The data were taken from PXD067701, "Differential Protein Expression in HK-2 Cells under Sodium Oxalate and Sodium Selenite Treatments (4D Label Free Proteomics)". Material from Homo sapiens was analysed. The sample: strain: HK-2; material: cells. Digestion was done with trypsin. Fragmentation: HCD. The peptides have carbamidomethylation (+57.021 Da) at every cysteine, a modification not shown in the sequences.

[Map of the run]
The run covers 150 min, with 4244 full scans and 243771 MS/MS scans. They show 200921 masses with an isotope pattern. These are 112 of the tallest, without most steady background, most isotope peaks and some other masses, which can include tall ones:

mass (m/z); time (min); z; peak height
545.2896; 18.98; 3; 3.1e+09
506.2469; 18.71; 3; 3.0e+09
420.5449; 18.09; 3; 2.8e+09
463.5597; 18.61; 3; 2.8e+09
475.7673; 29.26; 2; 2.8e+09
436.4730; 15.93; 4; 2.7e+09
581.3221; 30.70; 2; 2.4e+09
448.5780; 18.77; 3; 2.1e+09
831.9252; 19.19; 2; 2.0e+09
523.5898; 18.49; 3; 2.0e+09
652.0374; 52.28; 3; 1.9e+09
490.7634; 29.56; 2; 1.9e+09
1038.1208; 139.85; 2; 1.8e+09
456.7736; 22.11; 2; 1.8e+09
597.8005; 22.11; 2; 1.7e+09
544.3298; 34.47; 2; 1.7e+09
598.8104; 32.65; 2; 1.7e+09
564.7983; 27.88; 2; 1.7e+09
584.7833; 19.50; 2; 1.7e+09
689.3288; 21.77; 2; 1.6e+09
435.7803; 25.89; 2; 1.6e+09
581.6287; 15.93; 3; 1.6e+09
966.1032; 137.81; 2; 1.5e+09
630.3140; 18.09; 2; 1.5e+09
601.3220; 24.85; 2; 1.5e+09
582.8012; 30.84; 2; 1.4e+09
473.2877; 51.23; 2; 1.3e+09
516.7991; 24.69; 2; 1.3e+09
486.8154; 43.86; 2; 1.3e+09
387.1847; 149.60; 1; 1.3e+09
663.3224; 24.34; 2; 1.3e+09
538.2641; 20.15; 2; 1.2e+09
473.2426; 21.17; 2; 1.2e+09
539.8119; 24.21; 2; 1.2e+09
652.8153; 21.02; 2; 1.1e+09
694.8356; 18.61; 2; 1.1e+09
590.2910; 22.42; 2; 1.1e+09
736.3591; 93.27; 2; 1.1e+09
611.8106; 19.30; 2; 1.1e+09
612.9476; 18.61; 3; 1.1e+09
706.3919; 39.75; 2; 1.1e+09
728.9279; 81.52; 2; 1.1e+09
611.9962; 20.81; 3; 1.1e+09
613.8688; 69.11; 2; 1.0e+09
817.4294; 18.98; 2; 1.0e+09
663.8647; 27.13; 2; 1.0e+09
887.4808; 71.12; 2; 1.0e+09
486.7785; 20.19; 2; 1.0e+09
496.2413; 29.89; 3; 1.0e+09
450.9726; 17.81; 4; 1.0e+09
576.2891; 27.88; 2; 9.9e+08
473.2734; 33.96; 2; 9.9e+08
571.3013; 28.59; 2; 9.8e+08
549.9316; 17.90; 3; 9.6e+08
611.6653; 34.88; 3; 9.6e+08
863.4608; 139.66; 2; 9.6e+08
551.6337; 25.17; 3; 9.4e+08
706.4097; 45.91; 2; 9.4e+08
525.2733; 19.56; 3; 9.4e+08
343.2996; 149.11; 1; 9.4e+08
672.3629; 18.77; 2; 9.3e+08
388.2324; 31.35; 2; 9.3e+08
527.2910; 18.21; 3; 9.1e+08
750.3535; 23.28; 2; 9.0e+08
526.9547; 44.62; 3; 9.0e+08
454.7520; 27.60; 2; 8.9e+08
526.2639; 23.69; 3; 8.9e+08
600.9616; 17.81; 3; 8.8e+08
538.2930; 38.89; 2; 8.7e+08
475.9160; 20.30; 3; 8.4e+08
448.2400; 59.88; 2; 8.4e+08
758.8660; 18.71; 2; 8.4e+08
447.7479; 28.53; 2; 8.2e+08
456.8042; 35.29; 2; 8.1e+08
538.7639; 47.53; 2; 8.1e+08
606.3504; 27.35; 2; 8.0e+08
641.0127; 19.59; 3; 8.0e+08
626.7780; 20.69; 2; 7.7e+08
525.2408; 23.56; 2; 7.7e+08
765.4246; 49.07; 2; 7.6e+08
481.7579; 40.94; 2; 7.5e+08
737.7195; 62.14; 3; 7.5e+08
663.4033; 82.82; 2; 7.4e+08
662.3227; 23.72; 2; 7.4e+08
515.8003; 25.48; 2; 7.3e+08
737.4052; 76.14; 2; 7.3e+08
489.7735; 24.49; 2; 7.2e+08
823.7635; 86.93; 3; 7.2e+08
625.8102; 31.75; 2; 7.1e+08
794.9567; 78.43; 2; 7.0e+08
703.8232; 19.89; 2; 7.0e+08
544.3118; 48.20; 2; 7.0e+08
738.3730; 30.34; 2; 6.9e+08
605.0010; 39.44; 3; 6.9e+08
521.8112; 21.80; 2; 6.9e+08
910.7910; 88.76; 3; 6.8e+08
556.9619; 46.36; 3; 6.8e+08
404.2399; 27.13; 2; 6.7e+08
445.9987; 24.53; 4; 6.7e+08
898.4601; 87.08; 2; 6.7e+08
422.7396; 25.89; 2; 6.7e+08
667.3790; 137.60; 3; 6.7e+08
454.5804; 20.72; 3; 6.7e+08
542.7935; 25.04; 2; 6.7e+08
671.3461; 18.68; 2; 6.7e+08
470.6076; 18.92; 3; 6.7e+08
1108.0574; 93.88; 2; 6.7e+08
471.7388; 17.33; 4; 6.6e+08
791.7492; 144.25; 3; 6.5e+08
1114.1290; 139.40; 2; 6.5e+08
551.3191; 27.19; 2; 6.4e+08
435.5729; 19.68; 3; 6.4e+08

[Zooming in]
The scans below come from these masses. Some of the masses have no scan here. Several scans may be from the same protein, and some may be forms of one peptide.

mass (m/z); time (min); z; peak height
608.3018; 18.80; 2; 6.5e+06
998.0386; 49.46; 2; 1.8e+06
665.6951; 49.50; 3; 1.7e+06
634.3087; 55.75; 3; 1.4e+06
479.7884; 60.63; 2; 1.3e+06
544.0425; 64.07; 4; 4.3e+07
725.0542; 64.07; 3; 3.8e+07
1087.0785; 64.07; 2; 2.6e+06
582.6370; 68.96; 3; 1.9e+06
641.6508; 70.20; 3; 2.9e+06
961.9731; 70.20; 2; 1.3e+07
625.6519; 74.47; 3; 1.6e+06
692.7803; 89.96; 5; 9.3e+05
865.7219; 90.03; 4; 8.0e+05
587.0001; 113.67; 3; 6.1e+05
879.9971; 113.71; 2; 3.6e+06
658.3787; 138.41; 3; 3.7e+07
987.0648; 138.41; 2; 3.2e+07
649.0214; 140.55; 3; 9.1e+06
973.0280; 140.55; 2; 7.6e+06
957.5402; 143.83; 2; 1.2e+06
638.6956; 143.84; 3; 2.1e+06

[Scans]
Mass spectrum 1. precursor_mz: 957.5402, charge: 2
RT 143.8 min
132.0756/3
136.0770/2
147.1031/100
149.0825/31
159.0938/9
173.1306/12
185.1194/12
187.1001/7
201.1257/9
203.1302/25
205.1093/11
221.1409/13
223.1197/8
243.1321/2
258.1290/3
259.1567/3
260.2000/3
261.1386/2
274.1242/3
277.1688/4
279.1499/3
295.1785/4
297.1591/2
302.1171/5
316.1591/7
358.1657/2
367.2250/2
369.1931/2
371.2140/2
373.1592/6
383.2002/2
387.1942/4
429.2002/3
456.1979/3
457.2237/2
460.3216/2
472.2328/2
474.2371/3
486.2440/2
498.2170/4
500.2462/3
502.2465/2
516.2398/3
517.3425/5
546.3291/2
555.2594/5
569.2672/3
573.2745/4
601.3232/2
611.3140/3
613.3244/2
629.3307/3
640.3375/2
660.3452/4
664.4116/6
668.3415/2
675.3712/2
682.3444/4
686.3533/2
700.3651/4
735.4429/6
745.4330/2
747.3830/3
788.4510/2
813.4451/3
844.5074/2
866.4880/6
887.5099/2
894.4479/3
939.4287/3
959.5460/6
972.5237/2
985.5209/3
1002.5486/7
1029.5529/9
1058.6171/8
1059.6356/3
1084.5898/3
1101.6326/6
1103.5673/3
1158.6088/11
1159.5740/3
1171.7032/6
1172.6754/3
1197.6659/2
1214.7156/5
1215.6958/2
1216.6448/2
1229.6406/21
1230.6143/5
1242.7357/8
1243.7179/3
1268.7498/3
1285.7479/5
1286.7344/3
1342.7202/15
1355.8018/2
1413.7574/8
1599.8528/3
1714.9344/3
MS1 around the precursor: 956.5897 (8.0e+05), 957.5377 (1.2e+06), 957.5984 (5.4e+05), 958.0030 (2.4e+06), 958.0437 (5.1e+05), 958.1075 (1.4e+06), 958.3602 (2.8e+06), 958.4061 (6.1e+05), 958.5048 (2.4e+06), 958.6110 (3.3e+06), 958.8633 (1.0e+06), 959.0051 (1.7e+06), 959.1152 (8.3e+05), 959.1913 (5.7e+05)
Possible sequences:
1) SLADELALVDVLEDK(+43.01)LK (probable, 85%)
Source protein: L-lactate dehydrogenase B chain (LDHB, P07195)
Fragment ions: 260.20 -> y2, 546.33 -> y4, 675.37 -> y5, 788.45 -> y6, 887.51 -> y7, 1002.55 -> y8, 1101.63 -> y9, 1214.72 -> y10, 1285.75 -> y11, 201.13 -> b2, 387.19 -> b4, 516.24 -> b5, 629.33 -> b6, 700.37 -> b7, 813.45 -> b8, 985.52 -> y8-NH3, 1084.59 -> y9-NH3, 1197.67 -> y10-NH3, 1268.75 -> y11-NH3, 498.22 -> b5-H2O, 611.31 -> b6-H2O, 682.34 -> b7-H2O, 173.13 -> a2, 601.32 -> a6

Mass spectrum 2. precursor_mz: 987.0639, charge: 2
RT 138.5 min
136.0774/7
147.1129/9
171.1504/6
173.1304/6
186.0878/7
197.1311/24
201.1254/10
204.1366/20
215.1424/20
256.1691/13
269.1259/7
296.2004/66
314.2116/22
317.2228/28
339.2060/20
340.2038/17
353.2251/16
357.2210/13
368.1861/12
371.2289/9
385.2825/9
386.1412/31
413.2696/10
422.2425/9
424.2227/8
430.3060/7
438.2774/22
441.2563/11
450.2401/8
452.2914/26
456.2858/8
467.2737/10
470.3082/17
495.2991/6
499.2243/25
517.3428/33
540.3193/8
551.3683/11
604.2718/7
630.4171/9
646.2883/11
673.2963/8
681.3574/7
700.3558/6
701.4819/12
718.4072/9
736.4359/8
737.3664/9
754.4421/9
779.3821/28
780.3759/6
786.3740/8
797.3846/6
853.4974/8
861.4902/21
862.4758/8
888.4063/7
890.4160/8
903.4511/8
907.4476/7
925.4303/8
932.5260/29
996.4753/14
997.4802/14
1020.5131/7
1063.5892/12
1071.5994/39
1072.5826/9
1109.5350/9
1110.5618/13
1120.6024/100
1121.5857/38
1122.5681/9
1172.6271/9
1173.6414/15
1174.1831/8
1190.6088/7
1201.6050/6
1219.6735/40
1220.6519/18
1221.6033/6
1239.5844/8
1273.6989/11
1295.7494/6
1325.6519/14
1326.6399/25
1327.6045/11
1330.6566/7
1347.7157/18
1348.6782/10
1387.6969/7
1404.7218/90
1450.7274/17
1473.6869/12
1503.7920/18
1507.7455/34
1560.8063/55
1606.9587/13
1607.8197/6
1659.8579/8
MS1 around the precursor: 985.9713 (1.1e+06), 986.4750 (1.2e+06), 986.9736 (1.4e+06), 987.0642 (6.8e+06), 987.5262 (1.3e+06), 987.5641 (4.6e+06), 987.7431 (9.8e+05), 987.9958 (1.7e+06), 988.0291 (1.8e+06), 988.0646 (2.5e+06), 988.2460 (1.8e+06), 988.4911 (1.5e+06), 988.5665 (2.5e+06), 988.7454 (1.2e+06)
Possible sequences:
1) ITVVGVGQVGMACAISILGK (confident, 99%)
Source protein: L-lactate dehydrogenase B chain (LDHB, P07195)
Fragment ions: 147.11 -> y1, 204.14 -> y2, 317.22 -> y3, 430.31 -> y4, 517.34 -> y5, 630.42 -> y6, 861.49 -> y8, 932.53 -> y9, 1120.60 -> y11, 1219.67 -> y12, 1347.72 -> y13, 1404.72 -> y14, 1503.79 -> y15, 1560.81 -> y16, 215.14 -> b2, 314.21 -> b3, 413.27 -> b4, 754.44 -> b8, 853.50 -> b9, 1387.70 -> y14-NH3, 197.13 -> b2-H2O, 296.20 -> b3-H2O, 452.29 -> b5-H2O, 736.44 -> b8-H2O, 1325.65 -> b14-H2O, 1326.64 -> b14-NH3, 385.28 -> a4, 173.13 -> int(TV-CO), 186.09 -> int(GQ), 201.13 -> int(TV), 371.23 -> int(SILG)

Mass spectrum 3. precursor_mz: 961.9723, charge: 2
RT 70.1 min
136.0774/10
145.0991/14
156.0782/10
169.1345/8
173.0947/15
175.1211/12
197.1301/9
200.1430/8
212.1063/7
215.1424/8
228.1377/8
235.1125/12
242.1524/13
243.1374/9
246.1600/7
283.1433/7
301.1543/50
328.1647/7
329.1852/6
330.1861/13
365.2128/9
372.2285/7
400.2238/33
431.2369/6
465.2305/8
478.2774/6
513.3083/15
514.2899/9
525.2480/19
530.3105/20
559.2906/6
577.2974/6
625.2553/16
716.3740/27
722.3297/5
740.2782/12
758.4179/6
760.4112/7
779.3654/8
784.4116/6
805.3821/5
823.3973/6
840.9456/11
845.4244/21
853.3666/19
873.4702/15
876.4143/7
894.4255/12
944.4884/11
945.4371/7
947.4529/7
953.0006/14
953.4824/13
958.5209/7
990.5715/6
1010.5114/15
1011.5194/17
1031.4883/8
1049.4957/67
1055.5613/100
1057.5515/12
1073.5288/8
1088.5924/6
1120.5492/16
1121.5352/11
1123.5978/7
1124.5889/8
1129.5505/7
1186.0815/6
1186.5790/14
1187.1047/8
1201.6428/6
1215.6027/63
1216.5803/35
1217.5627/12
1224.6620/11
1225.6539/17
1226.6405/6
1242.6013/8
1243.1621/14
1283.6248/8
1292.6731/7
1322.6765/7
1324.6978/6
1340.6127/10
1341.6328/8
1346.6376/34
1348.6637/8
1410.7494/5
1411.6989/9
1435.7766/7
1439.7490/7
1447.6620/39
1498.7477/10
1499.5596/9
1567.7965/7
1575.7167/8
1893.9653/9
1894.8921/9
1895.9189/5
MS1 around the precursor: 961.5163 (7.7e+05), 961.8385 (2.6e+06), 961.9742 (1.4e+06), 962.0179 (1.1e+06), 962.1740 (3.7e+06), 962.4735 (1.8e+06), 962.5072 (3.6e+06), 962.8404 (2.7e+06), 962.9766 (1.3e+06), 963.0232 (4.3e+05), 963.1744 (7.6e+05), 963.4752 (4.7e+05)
Possible sequences:
1) FSIQTMCPIEGEGNIAR (confident, 99%)
Source protein: Aminoacyl tRNA synthase complex-interacting multifunctional protein 2 (AIMP2, Q13155)
Fragment ions: 175.12 -> y1, 246.16 -> y2, 530.31 -> y5, 716.37 -> y7, 845.42 -> y8, 958.52 -> y9, 1055.56 -> y10, 1215.60 -> y11, 1346.64 -> y12, 1447.66 -> y13, 1575.72 -> y14, 235.11 -> b2, 577.30 -> b5, 779.37 -> y14-H2O++, 330.19 -> b3-H2O, 559.29 -> b5-H2O, 329.19 -> int(SIQ)

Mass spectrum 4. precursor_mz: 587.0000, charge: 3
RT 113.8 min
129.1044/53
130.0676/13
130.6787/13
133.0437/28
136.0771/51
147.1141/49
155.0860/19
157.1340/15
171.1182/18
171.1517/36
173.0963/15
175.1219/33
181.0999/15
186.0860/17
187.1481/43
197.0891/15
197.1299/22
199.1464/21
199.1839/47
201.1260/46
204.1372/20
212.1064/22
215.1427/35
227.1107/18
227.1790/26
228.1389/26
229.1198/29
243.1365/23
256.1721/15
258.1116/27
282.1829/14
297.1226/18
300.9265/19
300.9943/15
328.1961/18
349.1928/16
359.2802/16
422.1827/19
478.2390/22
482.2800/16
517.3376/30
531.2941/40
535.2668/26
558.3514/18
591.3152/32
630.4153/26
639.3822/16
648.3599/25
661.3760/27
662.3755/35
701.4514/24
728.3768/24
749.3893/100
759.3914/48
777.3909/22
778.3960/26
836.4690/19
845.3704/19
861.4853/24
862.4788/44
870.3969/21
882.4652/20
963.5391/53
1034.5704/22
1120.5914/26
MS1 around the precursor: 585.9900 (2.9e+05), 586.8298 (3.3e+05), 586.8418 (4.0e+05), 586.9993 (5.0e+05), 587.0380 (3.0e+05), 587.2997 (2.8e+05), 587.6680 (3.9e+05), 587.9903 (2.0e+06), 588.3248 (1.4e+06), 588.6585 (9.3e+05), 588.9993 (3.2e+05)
Compared with scan 2, this peptide measures about 214.14 Da lighter. The peaks in common include that scan's y1, y2, y5, y6, y8 and y11.
Possible sequences:
1) VVGVGQVGMACAISILGK (probable, 90%)
Source protein: L-lactate dehydrogenase B chain (LDHB, P07195)
Fragment ions: 147.11 -> y1, 204.14 -> y2, 517.34 -> y5, 630.42 -> y6, 701.45 -> y7, 861.49 -> y8, 1120.59 -> y11, 199.15 -> b2, 256.17 -> b3, 639.38 -> b7, 129.10 -> y1-H2O, 171.15 -> a2, 133.04 -> imm C(cam)

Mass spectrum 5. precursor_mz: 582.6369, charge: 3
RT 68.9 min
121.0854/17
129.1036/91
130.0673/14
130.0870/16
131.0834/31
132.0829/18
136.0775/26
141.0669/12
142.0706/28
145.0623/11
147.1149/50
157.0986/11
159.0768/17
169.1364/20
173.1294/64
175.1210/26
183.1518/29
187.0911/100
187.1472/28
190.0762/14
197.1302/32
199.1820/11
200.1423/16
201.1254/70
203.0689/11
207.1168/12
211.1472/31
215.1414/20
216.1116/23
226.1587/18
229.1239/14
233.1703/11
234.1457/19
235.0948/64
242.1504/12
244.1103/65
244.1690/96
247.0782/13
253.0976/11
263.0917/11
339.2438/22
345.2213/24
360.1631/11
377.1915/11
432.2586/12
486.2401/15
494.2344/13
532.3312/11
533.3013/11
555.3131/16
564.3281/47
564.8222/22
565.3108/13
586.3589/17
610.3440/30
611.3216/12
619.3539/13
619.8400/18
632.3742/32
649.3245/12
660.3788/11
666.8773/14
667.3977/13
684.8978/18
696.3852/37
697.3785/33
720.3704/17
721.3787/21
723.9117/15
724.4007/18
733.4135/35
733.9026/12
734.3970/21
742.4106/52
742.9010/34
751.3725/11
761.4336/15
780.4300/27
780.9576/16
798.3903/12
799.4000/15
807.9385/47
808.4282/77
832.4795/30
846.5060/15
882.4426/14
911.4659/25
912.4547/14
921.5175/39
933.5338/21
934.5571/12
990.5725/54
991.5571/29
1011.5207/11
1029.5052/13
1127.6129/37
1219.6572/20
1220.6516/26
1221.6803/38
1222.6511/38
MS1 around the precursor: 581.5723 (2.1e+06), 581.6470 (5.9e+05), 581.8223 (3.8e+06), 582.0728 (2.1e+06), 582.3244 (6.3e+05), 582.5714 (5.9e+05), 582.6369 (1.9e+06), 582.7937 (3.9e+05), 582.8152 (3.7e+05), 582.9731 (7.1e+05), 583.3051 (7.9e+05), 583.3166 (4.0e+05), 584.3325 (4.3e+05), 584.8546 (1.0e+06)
Possible sequences:
1) MMDLQHGSLFLQTPK (confident, 99%)
Source protein: L-lactate dehydrogenase B chain (LDHB, P07195)
Fragment ions: 147.11 -> y1, 244.17 -> y2, 345.22 -> y3, 586.36 -> y5, 733.41 -> y6, 846.51 -> y7, 933.53 -> y8, 990.57 -> y9, 1127.61 -> y10, 564.33 -> y10++, 684.90 -> y12++, 742.41 -> y13++, 807.94 -> y14++, 263.09 -> b2, 129.10 -> y1-H2O, 130.09 -> y1-NH3, 226.16 -> y2-H2O, 555.31 -> y10-H2O++, 619.35 -> y11-H2O++, 619.84 -> y11-NH3++, 733.90 -> y13-NH3++, 799.40 -> y14-NH3++, 235.09 -> a2, 360.16 -> int(MDL)

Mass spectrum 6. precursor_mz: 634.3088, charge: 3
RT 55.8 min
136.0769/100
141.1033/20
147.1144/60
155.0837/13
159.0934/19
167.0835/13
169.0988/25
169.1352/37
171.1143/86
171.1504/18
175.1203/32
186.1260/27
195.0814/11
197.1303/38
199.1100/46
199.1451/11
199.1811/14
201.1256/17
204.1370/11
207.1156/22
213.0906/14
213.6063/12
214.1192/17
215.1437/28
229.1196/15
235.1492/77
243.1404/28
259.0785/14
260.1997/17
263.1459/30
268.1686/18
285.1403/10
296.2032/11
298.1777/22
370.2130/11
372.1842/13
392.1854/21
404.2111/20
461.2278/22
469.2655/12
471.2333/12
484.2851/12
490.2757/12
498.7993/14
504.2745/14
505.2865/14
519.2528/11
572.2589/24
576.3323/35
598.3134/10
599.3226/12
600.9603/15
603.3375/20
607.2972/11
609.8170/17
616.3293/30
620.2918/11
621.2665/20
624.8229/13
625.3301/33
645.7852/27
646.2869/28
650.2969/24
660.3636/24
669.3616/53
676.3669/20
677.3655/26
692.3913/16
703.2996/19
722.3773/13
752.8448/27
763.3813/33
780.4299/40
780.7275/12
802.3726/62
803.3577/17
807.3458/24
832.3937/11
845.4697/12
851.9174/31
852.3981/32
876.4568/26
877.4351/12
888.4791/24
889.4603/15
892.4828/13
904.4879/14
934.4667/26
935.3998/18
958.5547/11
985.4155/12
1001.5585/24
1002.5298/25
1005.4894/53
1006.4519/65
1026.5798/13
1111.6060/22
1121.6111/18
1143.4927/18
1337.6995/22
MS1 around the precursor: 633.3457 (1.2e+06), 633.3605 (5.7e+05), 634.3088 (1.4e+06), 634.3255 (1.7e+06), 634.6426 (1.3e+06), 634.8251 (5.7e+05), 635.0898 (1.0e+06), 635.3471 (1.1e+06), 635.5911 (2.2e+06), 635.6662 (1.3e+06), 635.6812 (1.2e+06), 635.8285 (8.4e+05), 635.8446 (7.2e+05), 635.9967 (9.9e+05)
Possible sequences:
1) TPVVVDFHAQWCGPCK (probable, 90%)
Source protein: Thioredoxin, mitochondrial (TXN2, Q99757)
Fragment ions: 147.11 -> y1, 935.40 -> y7, 1143.49 -> y9, 645.79 -> y10++, 703.30 -> y11++, 802.37 -> y13++, 199.11 -> b2, 298.18 -> b3, 171.11 -> a2, 159.09 -> imm W, 646.29 -> y10++ isotope

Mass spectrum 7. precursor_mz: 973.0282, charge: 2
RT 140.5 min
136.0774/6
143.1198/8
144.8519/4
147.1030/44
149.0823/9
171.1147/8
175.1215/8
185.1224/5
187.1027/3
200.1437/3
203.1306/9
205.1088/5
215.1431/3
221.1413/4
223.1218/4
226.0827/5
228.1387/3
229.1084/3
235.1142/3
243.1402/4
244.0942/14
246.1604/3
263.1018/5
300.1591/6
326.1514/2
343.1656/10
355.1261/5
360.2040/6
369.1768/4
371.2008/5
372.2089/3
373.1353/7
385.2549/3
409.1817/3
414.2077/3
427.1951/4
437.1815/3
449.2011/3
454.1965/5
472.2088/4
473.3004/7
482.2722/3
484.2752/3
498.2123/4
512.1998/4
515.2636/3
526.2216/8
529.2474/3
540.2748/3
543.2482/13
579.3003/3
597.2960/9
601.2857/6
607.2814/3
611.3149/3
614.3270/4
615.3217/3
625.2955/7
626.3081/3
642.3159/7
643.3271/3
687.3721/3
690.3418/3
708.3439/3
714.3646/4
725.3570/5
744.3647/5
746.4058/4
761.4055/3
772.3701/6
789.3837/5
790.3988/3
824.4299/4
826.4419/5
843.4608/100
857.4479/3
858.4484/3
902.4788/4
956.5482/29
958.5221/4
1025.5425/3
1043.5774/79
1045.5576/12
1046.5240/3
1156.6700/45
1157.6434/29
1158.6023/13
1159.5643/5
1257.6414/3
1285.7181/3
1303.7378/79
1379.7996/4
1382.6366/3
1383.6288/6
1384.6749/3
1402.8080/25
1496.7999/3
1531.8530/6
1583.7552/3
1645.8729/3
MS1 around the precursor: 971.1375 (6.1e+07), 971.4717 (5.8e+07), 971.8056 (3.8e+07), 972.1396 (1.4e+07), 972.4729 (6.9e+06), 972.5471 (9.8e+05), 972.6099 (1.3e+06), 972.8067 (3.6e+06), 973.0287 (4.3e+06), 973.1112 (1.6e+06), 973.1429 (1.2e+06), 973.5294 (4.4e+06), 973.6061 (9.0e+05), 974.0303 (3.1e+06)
Possible sequences:
1) GIENEVFLSLPCILNAR (confident, 99%)
Source protein: L-lactate dehydrogenase B chain (LDHB, P07195)
Fragment ions: 175.12 -> y1, 246.16 -> y2, 360.20 -> y3, 746.41 -> y6, 843.46 -> y7, 956.55 -> y8, 1043.58 -> y9, 1156.67 -> y10, 1303.74 -> y11, 1402.81 -> y12, 1531.85 -> y13, 171.11 -> b2, 300.16 -> b3, 414.21 -> b4, 543.25 -> b5, 642.32 -> b6, 789.38 -> b7, 902.48 -> b8, 826.44 -> y7-NH3, 1285.72 -> y11-H2O, 526.22 -> b5-NH3, 625.30 -> b6-NH3, 772.37 -> b7-NH3, 143.12 -> a2, 614.33 -> a6, 200.14 -> int(LN-CO), 228.14 -> int(LN), 244.09 -> int(EN), 343.17 -> int(NEV), 472.21 -> int(ENEV)

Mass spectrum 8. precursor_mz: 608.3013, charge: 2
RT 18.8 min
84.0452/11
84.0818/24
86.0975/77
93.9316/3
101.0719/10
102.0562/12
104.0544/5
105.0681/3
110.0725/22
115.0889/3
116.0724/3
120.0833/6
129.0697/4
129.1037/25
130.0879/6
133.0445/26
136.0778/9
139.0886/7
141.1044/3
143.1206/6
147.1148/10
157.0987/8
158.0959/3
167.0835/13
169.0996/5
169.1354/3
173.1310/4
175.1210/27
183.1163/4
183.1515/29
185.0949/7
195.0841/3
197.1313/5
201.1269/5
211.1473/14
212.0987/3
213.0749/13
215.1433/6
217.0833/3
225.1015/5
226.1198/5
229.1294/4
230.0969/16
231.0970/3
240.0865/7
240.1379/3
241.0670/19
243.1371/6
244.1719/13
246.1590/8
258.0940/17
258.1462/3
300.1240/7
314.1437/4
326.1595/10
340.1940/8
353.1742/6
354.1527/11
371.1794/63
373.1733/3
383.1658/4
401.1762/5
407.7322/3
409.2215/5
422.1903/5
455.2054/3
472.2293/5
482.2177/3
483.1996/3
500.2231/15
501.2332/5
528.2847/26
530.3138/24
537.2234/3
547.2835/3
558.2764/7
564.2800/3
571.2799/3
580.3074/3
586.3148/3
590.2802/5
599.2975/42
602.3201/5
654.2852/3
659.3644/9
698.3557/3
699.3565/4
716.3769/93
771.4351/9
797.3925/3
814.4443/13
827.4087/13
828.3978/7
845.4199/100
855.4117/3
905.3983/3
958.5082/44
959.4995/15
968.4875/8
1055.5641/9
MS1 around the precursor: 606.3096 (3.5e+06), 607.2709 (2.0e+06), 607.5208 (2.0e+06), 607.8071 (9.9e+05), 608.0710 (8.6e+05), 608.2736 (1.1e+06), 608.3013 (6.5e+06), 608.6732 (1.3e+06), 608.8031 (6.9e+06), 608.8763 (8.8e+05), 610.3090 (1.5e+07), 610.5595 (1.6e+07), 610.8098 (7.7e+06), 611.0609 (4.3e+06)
Compared with scan 3, the neutral mass is about 707.34 Da lighter. Recurring here: that scan's y1, y2, y5, y7, y8, y9 and y10.
Possible sequences:
1) CPIEGEGNIAR (confident, 99%)
Source protein: Aminoacyl tRNA synthase complex-interacting multifunctional protein 2 (AIMP2, Q13155)
Fragment ions: 175.12 -> y1, 246.16 -> y2, 530.31 -> y5, 716.38 -> y7, 845.42 -> y8, 958.51 -> y9, 1055.56 -> y10, 528.28 -> y10++, 258.09 -> b2, 371.18 -> b3, 500.22 -> b4, 158.10 -> y1-NH3, 229.13 -> y2-NH3, 699.36 -> y7-NH3, 827.41 -> y8-H2O, 828.40 -> y8-NH3, 240.09 -> b2-H2O, 482.22 -> b4-H2O, 133.04 -> a1, 230.10 -> a2, 472.23 -> a4, 599.30 -> parent-H2O++, 183.15 -> int(PI-CO), 211.15 -> int(PI), 215.14 -> int(IE-CO), 243.14 -> int(IE), 84.05 -> imm E-H2O, 86.10 -> imm L/I, 102.06 -> imm E

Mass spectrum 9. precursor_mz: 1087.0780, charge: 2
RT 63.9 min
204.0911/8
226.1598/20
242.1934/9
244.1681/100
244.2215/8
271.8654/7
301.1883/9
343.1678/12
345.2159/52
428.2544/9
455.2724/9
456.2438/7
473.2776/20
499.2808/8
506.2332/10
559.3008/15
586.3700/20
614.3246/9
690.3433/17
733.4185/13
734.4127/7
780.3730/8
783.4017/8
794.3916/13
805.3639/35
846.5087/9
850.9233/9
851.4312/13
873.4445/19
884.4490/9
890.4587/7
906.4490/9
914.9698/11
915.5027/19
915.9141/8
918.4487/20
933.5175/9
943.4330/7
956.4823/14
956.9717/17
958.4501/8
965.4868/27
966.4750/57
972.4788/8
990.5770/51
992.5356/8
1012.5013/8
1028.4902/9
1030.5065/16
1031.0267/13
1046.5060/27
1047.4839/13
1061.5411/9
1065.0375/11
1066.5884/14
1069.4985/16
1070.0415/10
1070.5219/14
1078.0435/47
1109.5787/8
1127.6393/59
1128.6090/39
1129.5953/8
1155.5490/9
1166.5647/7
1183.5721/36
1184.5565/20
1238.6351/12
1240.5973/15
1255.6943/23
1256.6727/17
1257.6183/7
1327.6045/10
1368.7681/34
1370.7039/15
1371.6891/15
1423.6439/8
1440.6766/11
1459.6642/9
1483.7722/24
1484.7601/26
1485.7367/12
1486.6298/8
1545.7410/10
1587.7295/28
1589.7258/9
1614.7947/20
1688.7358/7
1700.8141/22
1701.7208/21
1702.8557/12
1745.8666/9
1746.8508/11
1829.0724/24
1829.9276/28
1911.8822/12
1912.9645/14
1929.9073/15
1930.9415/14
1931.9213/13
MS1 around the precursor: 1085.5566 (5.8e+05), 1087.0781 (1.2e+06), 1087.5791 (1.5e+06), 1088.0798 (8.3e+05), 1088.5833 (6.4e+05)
Compared with scan 5, this peptide measures about 427.25 Da heavier. Recurring here: scan 5's y2, y3, y5, y6, y7 and y9. Moved by the same mass: that scan's b2 to 690.34 (b6 here).
Possible sequences:
1) LKGEMMDLQHGSLFLQTPK (confident, 99%)
Source protein: L-lactate dehydrogenase B chain (LDHB, P07195)
Fragment ions: 244.17 -> y2, 345.22 -> y3, 473.28 -> y4, 586.37 -> y5, 733.42 -> y6, 846.51 -> y7, 990.58 -> y9, 1127.64 -> y10, 1255.69 -> y11, 1368.77 -> y12, 1483.77 -> y13, 1745.87 -> y15, 873.44 -> y15++, 1931.92 -> y17, 966.48 -> y17++, 1030.51 -> y18++, 428.25 -> b4, 559.30 -> b5, 690.34 -> b6, 805.36 -> b7, 918.45 -> b8, 1046.51 -> b9, 1183.57 -> b10, 1240.60 -> b11, 1327.60 -> b12, 1440.68 -> b13, 794.39 -> b14++, 850.92 -> b15++, 914.97 -> b16++, 965.49 -> b17++, 455.27 -> y4-H2O, 456.24 -> y4-NH3, 1238.64 -> y11-NH3, 1028.49 -> b9-H2O, 1423.64 -> b13-NH3, 906.45 -> b16-NH3++, 1912.96 -> b17-NH3, 956.48 -> b17-H2O++, 956.97 -> b17-NH3++, 890.46 -> a8, 1078.04 -> parent-H2O++, 851.43 -> b15++ isotope

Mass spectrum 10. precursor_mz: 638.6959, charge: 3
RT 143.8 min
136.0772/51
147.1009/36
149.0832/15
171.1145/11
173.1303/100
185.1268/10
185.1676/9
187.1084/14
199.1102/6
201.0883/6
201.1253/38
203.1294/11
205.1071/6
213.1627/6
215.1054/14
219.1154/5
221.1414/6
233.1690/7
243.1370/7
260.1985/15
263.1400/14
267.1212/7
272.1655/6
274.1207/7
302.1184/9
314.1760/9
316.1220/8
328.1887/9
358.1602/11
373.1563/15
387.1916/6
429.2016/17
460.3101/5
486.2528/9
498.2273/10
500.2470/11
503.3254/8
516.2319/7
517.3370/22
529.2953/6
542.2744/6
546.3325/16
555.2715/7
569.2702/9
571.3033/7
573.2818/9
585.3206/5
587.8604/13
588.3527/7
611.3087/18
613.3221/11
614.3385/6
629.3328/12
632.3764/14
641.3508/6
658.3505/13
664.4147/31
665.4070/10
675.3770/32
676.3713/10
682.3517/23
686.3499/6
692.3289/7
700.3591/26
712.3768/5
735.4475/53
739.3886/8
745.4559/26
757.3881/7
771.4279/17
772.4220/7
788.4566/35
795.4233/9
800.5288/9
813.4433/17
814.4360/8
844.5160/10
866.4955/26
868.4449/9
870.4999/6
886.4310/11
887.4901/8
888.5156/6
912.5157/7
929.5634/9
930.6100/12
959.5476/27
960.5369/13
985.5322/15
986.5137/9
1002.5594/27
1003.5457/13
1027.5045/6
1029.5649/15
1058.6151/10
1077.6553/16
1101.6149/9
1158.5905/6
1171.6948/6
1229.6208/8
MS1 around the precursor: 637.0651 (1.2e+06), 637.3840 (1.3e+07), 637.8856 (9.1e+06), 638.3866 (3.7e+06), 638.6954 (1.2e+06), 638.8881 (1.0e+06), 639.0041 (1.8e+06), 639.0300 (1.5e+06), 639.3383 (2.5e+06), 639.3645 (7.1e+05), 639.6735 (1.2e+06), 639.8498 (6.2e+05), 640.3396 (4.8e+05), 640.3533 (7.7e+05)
Same neutral mass as scan 1, at another charge and at about the same time. The peaks in common include that scan's b7, b8, y2, y4, y5, y6, y8 and y9.
Possible sequences:
1) SLADELALVDVLEDK(+43.01)LK (probable, 90%)
Source protein: L-lactate dehydrogenase B chain (LDHB, P07195)
Fragment ions: 260.20 -> y2, 546.33 -> y4, 675.38 -> y5, 788.46 -> y6, 1002.56 -> y8, 1101.61 -> y9, 201.13 -> b2, 272.17 -> b3, 387.19 -> b4, 516.23 -> b5, 629.33 -> b6, 700.36 -> b7, 813.44 -> b8, 912.52 -> b9, 529.30 -> y4-NH3, 658.35 -> y5-NH3, 771.43 -> y6-NH3, 870.50 -> y7-NH3, 985.53 -> y8-NH3, 498.23 -> b5-H2O, 611.31 -> b6-H2O, 682.35 -> b7-H2O, 795.42 -> b8-H2O, 173.13 -> a2, 314.18 -> int(ELA), 328.19 -> int(LVD), 429.20 -> int(LADE)

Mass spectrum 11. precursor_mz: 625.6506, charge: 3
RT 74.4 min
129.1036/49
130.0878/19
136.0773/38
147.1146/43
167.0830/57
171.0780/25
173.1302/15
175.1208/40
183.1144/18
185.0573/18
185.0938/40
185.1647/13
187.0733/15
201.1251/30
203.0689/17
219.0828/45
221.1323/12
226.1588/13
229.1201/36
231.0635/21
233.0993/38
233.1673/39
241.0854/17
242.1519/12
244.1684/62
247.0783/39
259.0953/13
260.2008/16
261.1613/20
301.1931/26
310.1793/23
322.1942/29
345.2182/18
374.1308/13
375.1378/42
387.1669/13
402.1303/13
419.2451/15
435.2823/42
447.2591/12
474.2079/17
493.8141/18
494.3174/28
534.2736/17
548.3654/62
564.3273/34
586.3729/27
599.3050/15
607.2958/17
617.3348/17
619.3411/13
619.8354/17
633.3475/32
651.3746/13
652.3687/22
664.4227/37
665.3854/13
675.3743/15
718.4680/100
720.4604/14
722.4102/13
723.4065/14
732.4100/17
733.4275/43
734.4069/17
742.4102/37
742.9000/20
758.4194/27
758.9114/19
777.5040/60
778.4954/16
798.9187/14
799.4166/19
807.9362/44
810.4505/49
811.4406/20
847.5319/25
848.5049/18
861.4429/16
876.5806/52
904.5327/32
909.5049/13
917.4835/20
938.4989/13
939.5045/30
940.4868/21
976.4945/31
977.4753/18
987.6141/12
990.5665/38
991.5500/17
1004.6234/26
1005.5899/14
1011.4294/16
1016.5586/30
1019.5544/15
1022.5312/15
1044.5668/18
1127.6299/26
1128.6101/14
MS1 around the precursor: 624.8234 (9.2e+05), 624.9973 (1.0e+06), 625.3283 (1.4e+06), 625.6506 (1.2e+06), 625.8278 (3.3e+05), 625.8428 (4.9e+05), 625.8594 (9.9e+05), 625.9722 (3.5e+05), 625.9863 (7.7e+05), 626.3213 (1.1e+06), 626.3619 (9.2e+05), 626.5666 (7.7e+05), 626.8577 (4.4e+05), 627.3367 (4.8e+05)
Against scan 5, the neutral mass is about 129.04 Da heavier. The peaks in common include that scan's y3, y5, y6, y9, y10, y10++, y13++ and y14++.
Possible sequences:
1) EMMDLQHGSLFLQTPK (probable, 90%)
Source protein: L-lactate dehydrogenase B chain (LDHB, P07195)
Fragment ions: 147.11 -> y1, 244.17 -> y2, 345.22 -> y3, 586.37 -> y5, 733.43 -> y6, 990.57 -> y9, 1127.63 -> y10, 564.33 -> y10++, 742.41 -> y13++, 807.94 -> y14++, 129.10 -> y1-H2O, 130.09 -> y1-NH3, 226.16 -> y2-H2O, 619.34 -> y11-H2O++, 619.84 -> y11-NH3++, 798.92 -> y14-H2O++, 799.42 -> y14-NH3++, 374.13 -> b3-H2O, 1011.43 -> b9-H2O, 233.10 -> a2

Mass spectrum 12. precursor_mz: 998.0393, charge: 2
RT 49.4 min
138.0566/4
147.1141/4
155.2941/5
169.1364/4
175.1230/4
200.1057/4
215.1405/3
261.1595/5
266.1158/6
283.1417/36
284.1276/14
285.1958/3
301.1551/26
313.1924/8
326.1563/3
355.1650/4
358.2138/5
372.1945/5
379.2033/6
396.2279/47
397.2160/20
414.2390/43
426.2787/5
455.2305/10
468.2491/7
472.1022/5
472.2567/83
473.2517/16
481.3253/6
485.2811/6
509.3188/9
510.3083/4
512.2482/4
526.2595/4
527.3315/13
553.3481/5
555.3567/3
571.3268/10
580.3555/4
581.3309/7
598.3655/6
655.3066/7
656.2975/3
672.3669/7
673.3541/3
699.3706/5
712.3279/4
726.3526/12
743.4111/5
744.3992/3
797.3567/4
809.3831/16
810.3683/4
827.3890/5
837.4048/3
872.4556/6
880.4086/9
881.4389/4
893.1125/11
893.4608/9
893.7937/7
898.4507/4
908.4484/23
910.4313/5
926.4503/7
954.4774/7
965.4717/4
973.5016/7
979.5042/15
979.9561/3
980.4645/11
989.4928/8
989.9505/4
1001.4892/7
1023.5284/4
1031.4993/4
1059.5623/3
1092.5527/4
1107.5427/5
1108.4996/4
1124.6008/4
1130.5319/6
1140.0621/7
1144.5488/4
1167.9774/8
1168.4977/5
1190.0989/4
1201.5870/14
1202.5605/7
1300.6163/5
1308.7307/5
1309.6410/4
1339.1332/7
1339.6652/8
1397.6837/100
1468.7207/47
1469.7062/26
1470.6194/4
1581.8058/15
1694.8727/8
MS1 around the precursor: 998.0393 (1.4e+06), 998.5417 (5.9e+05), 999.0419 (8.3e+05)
Possible sequences:
1) EK(+43.01)LIAPVAEEEATVPNNK (probable, 90%)
Source protein: L-lactate dehydrogenase B chain (LDHB, P07195)
Fragment ions: 147.11 -> y1, 261.16 -> y2, 472.26 -> y4, 571.33 -> y5, 672.37 -> y6, 743.41 -> y7, 872.46 -> y8, 1001.49 -> y9, 1130.53 -> y10, 1201.59 -> y11, 1300.62 -> y12, 1397.68 -> y13, 1468.72 -> y14, 1581.81 -> y15, 1694.87 -> y16, 301.16 -> b2, 414.24 -> b3, 527.33 -> b4, 598.37 -> b5, 455.23 -> y4-NH3, 726.35 -> y14-NH3++, 283.14 -> b2-H2O, 284.13 -> b2-NH3, 396.23 -> b3-H2O, 397.22 -> b3-NH3, 509.32 -> b4-H2O, 580.36 -> b5-H2O, 581.33 -> b5-NH3, 989.49 -> parent-NH3++, 285.20 -> int(K(+43.01)L), 526.26 -> int(PVAEE)

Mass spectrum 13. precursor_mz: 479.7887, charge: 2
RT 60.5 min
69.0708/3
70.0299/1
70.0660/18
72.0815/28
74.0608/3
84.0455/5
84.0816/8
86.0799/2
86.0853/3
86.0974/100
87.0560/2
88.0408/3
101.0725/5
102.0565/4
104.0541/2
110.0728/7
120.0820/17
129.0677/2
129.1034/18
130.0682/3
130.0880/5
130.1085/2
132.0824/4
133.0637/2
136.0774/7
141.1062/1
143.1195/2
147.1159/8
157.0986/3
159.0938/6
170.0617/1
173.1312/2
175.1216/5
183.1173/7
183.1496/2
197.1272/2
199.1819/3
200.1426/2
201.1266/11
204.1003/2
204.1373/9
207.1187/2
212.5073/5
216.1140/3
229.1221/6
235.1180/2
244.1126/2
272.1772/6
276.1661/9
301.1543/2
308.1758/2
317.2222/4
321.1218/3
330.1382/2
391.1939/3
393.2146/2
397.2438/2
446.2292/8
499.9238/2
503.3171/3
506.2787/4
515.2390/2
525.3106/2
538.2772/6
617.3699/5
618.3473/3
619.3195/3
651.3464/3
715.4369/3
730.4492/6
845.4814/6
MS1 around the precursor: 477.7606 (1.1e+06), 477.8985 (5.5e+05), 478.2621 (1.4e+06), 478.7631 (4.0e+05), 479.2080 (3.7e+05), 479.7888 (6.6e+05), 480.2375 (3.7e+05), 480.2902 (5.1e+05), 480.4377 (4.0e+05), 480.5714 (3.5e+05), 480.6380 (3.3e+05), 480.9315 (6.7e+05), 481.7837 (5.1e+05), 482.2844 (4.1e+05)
Possible sequences:
1) LDLNSVLGK (probable, 90%)
Source protein: Aminoacyl tRNA synthase complex-interacting multifunctional protein 2 (AIMP2, Q13155)
Fragment ions: 147.12 -> y1, 204.14 -> y2, 317.22 -> y3, 503.32 -> y5, 617.37 -> y6, 730.45 -> y7, 845.48 -> y8, 229.12 -> b2, 129.10 -> y1-H2O, 130.09 -> y1-NH3, 201.13 -> a2, 301.15 -> int(NSV), 72.08 -> imm V, 84.08 -> imm K-NH3, 86.10 -> imm L/I, 87.06 -> imm N, 88.04 -> imm D, 130.11 -> y1-H2O isotope

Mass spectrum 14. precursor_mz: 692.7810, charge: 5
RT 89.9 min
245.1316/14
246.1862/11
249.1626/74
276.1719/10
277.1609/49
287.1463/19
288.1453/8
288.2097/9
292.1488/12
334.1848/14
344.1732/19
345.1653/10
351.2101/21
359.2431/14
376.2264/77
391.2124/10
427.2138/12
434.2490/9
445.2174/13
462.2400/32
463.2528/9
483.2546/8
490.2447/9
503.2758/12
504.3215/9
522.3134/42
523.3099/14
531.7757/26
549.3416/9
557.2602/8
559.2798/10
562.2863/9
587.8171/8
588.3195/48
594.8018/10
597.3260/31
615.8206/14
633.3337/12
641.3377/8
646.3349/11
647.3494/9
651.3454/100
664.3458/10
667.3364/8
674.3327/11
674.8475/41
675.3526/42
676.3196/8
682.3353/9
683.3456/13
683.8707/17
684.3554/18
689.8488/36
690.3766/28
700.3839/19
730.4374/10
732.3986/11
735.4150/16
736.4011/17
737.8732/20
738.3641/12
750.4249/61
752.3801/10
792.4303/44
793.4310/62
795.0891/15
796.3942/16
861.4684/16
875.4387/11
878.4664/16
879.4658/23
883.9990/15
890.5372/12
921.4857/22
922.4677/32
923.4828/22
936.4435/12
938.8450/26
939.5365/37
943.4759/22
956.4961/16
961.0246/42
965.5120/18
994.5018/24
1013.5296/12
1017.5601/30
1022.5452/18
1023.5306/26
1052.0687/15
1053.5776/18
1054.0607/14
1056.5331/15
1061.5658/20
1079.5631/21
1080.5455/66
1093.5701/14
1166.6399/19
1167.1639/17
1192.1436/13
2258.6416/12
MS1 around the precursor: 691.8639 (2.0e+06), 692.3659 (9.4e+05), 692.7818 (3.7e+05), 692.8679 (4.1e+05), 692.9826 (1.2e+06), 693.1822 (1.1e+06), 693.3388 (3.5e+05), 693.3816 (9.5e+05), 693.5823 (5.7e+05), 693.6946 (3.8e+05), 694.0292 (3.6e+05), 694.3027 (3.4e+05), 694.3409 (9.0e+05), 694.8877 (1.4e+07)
Possible sequences:
1) YLGQPSPFTHPHLLRPGEVTPGLSQVEYALR (probable, 90%)
Source protein: Xaa-Pro aminopeptidase 3 (XPNPEP3, Q9NQH7)
Fragment ions: 359.24 -> y3, 522.31 -> y4, 651.35 -> y5, 750.42 -> y6, 878.47 -> y7, 965.51 -> y8, 483.25 -> y8++, 1166.64 -> y21++, 938.85 -> y25+++, 462.24 -> b4, 559.28 -> b5, 738.36 -> b13++, 921.49 -> b16++, 861.47 -> b24+++, 633.33 -> y5-H2O, 732.40 -> y6-H2O, 1061.57 -> y9-NH3, 249.16 -> a2

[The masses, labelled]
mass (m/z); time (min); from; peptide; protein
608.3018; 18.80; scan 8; CPIEGEGNIAR; AIMP2
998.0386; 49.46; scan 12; EK(+43.01)LIAPVAEEEATVPNNK; LDHB
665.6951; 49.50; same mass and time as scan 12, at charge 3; EK(+43.01)LIAPVAEEEATVPNNK; LDHB
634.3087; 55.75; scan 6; TPVVVDFHAQWCGPCK; TXN2
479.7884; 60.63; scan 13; LDLNSVLGK; AIMP2
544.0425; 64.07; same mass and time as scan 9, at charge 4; LKGEMMDLQHGSLFLQTPK; LDHB
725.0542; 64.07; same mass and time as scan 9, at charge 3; LKGEMMDLQHGSLFLQTPK; LDHB
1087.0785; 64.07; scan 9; LKGEMMDLQHGSLFLQTPK; LDHB
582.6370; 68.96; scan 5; MMDLQHGSLFLQTPK; LDHB
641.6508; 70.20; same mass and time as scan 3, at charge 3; FSIQTMCPIEGEGNIAR; AIMP2
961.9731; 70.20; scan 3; FSIQTMCPIEGEGNIAR; AIMP2
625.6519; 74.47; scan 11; EMMDLQHGSLFLQTPK; LDHB
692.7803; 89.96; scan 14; YLGQPSPFTHPHLLRPGEVTPGLSQVEYALR; XPNPEP3
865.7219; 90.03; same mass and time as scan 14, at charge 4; YLGQPSPFTHPHLLRPGEVTPGLSQVEYALR; XPNPEP3
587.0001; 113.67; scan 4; VVGVGQVGMACAISILGK; LDHB
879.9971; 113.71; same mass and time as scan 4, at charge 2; VVGVGQVGMACAISILGK; LDHB
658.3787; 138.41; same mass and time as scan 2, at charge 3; ITVVGVGQVGMACAISILGK; LDHB
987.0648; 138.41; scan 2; ITVVGVGQVGMACAISILGK; LDHB
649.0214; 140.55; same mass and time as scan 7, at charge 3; GIENEVFLSLPCILNAR; LDHB
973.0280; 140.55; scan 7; GIENEVFLSLPCILNAR; LDHB
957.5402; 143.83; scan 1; SLADELALVDVLEDK(+43.01)LK; LDHB
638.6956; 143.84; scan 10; SLADELALVDVLEDK(+43.01)LK; LDHB

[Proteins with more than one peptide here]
- Scans 1, 2, 4, 5, 7, 9, 10, 11 and 12: 8 peptides of L-lactate dehydrogenase B chain (LDHB, P07195). These scans cover residues 6-77 and 283-299 of its 334 residues.
- Scans 3, 8 and 13: 3 peptides of Aminoacyl tRNA synthase complex-interacting multifunctional protein 2 (AIMP2, Q13155). These scans cover residues 106-114 and 199-215 of its 320 residues.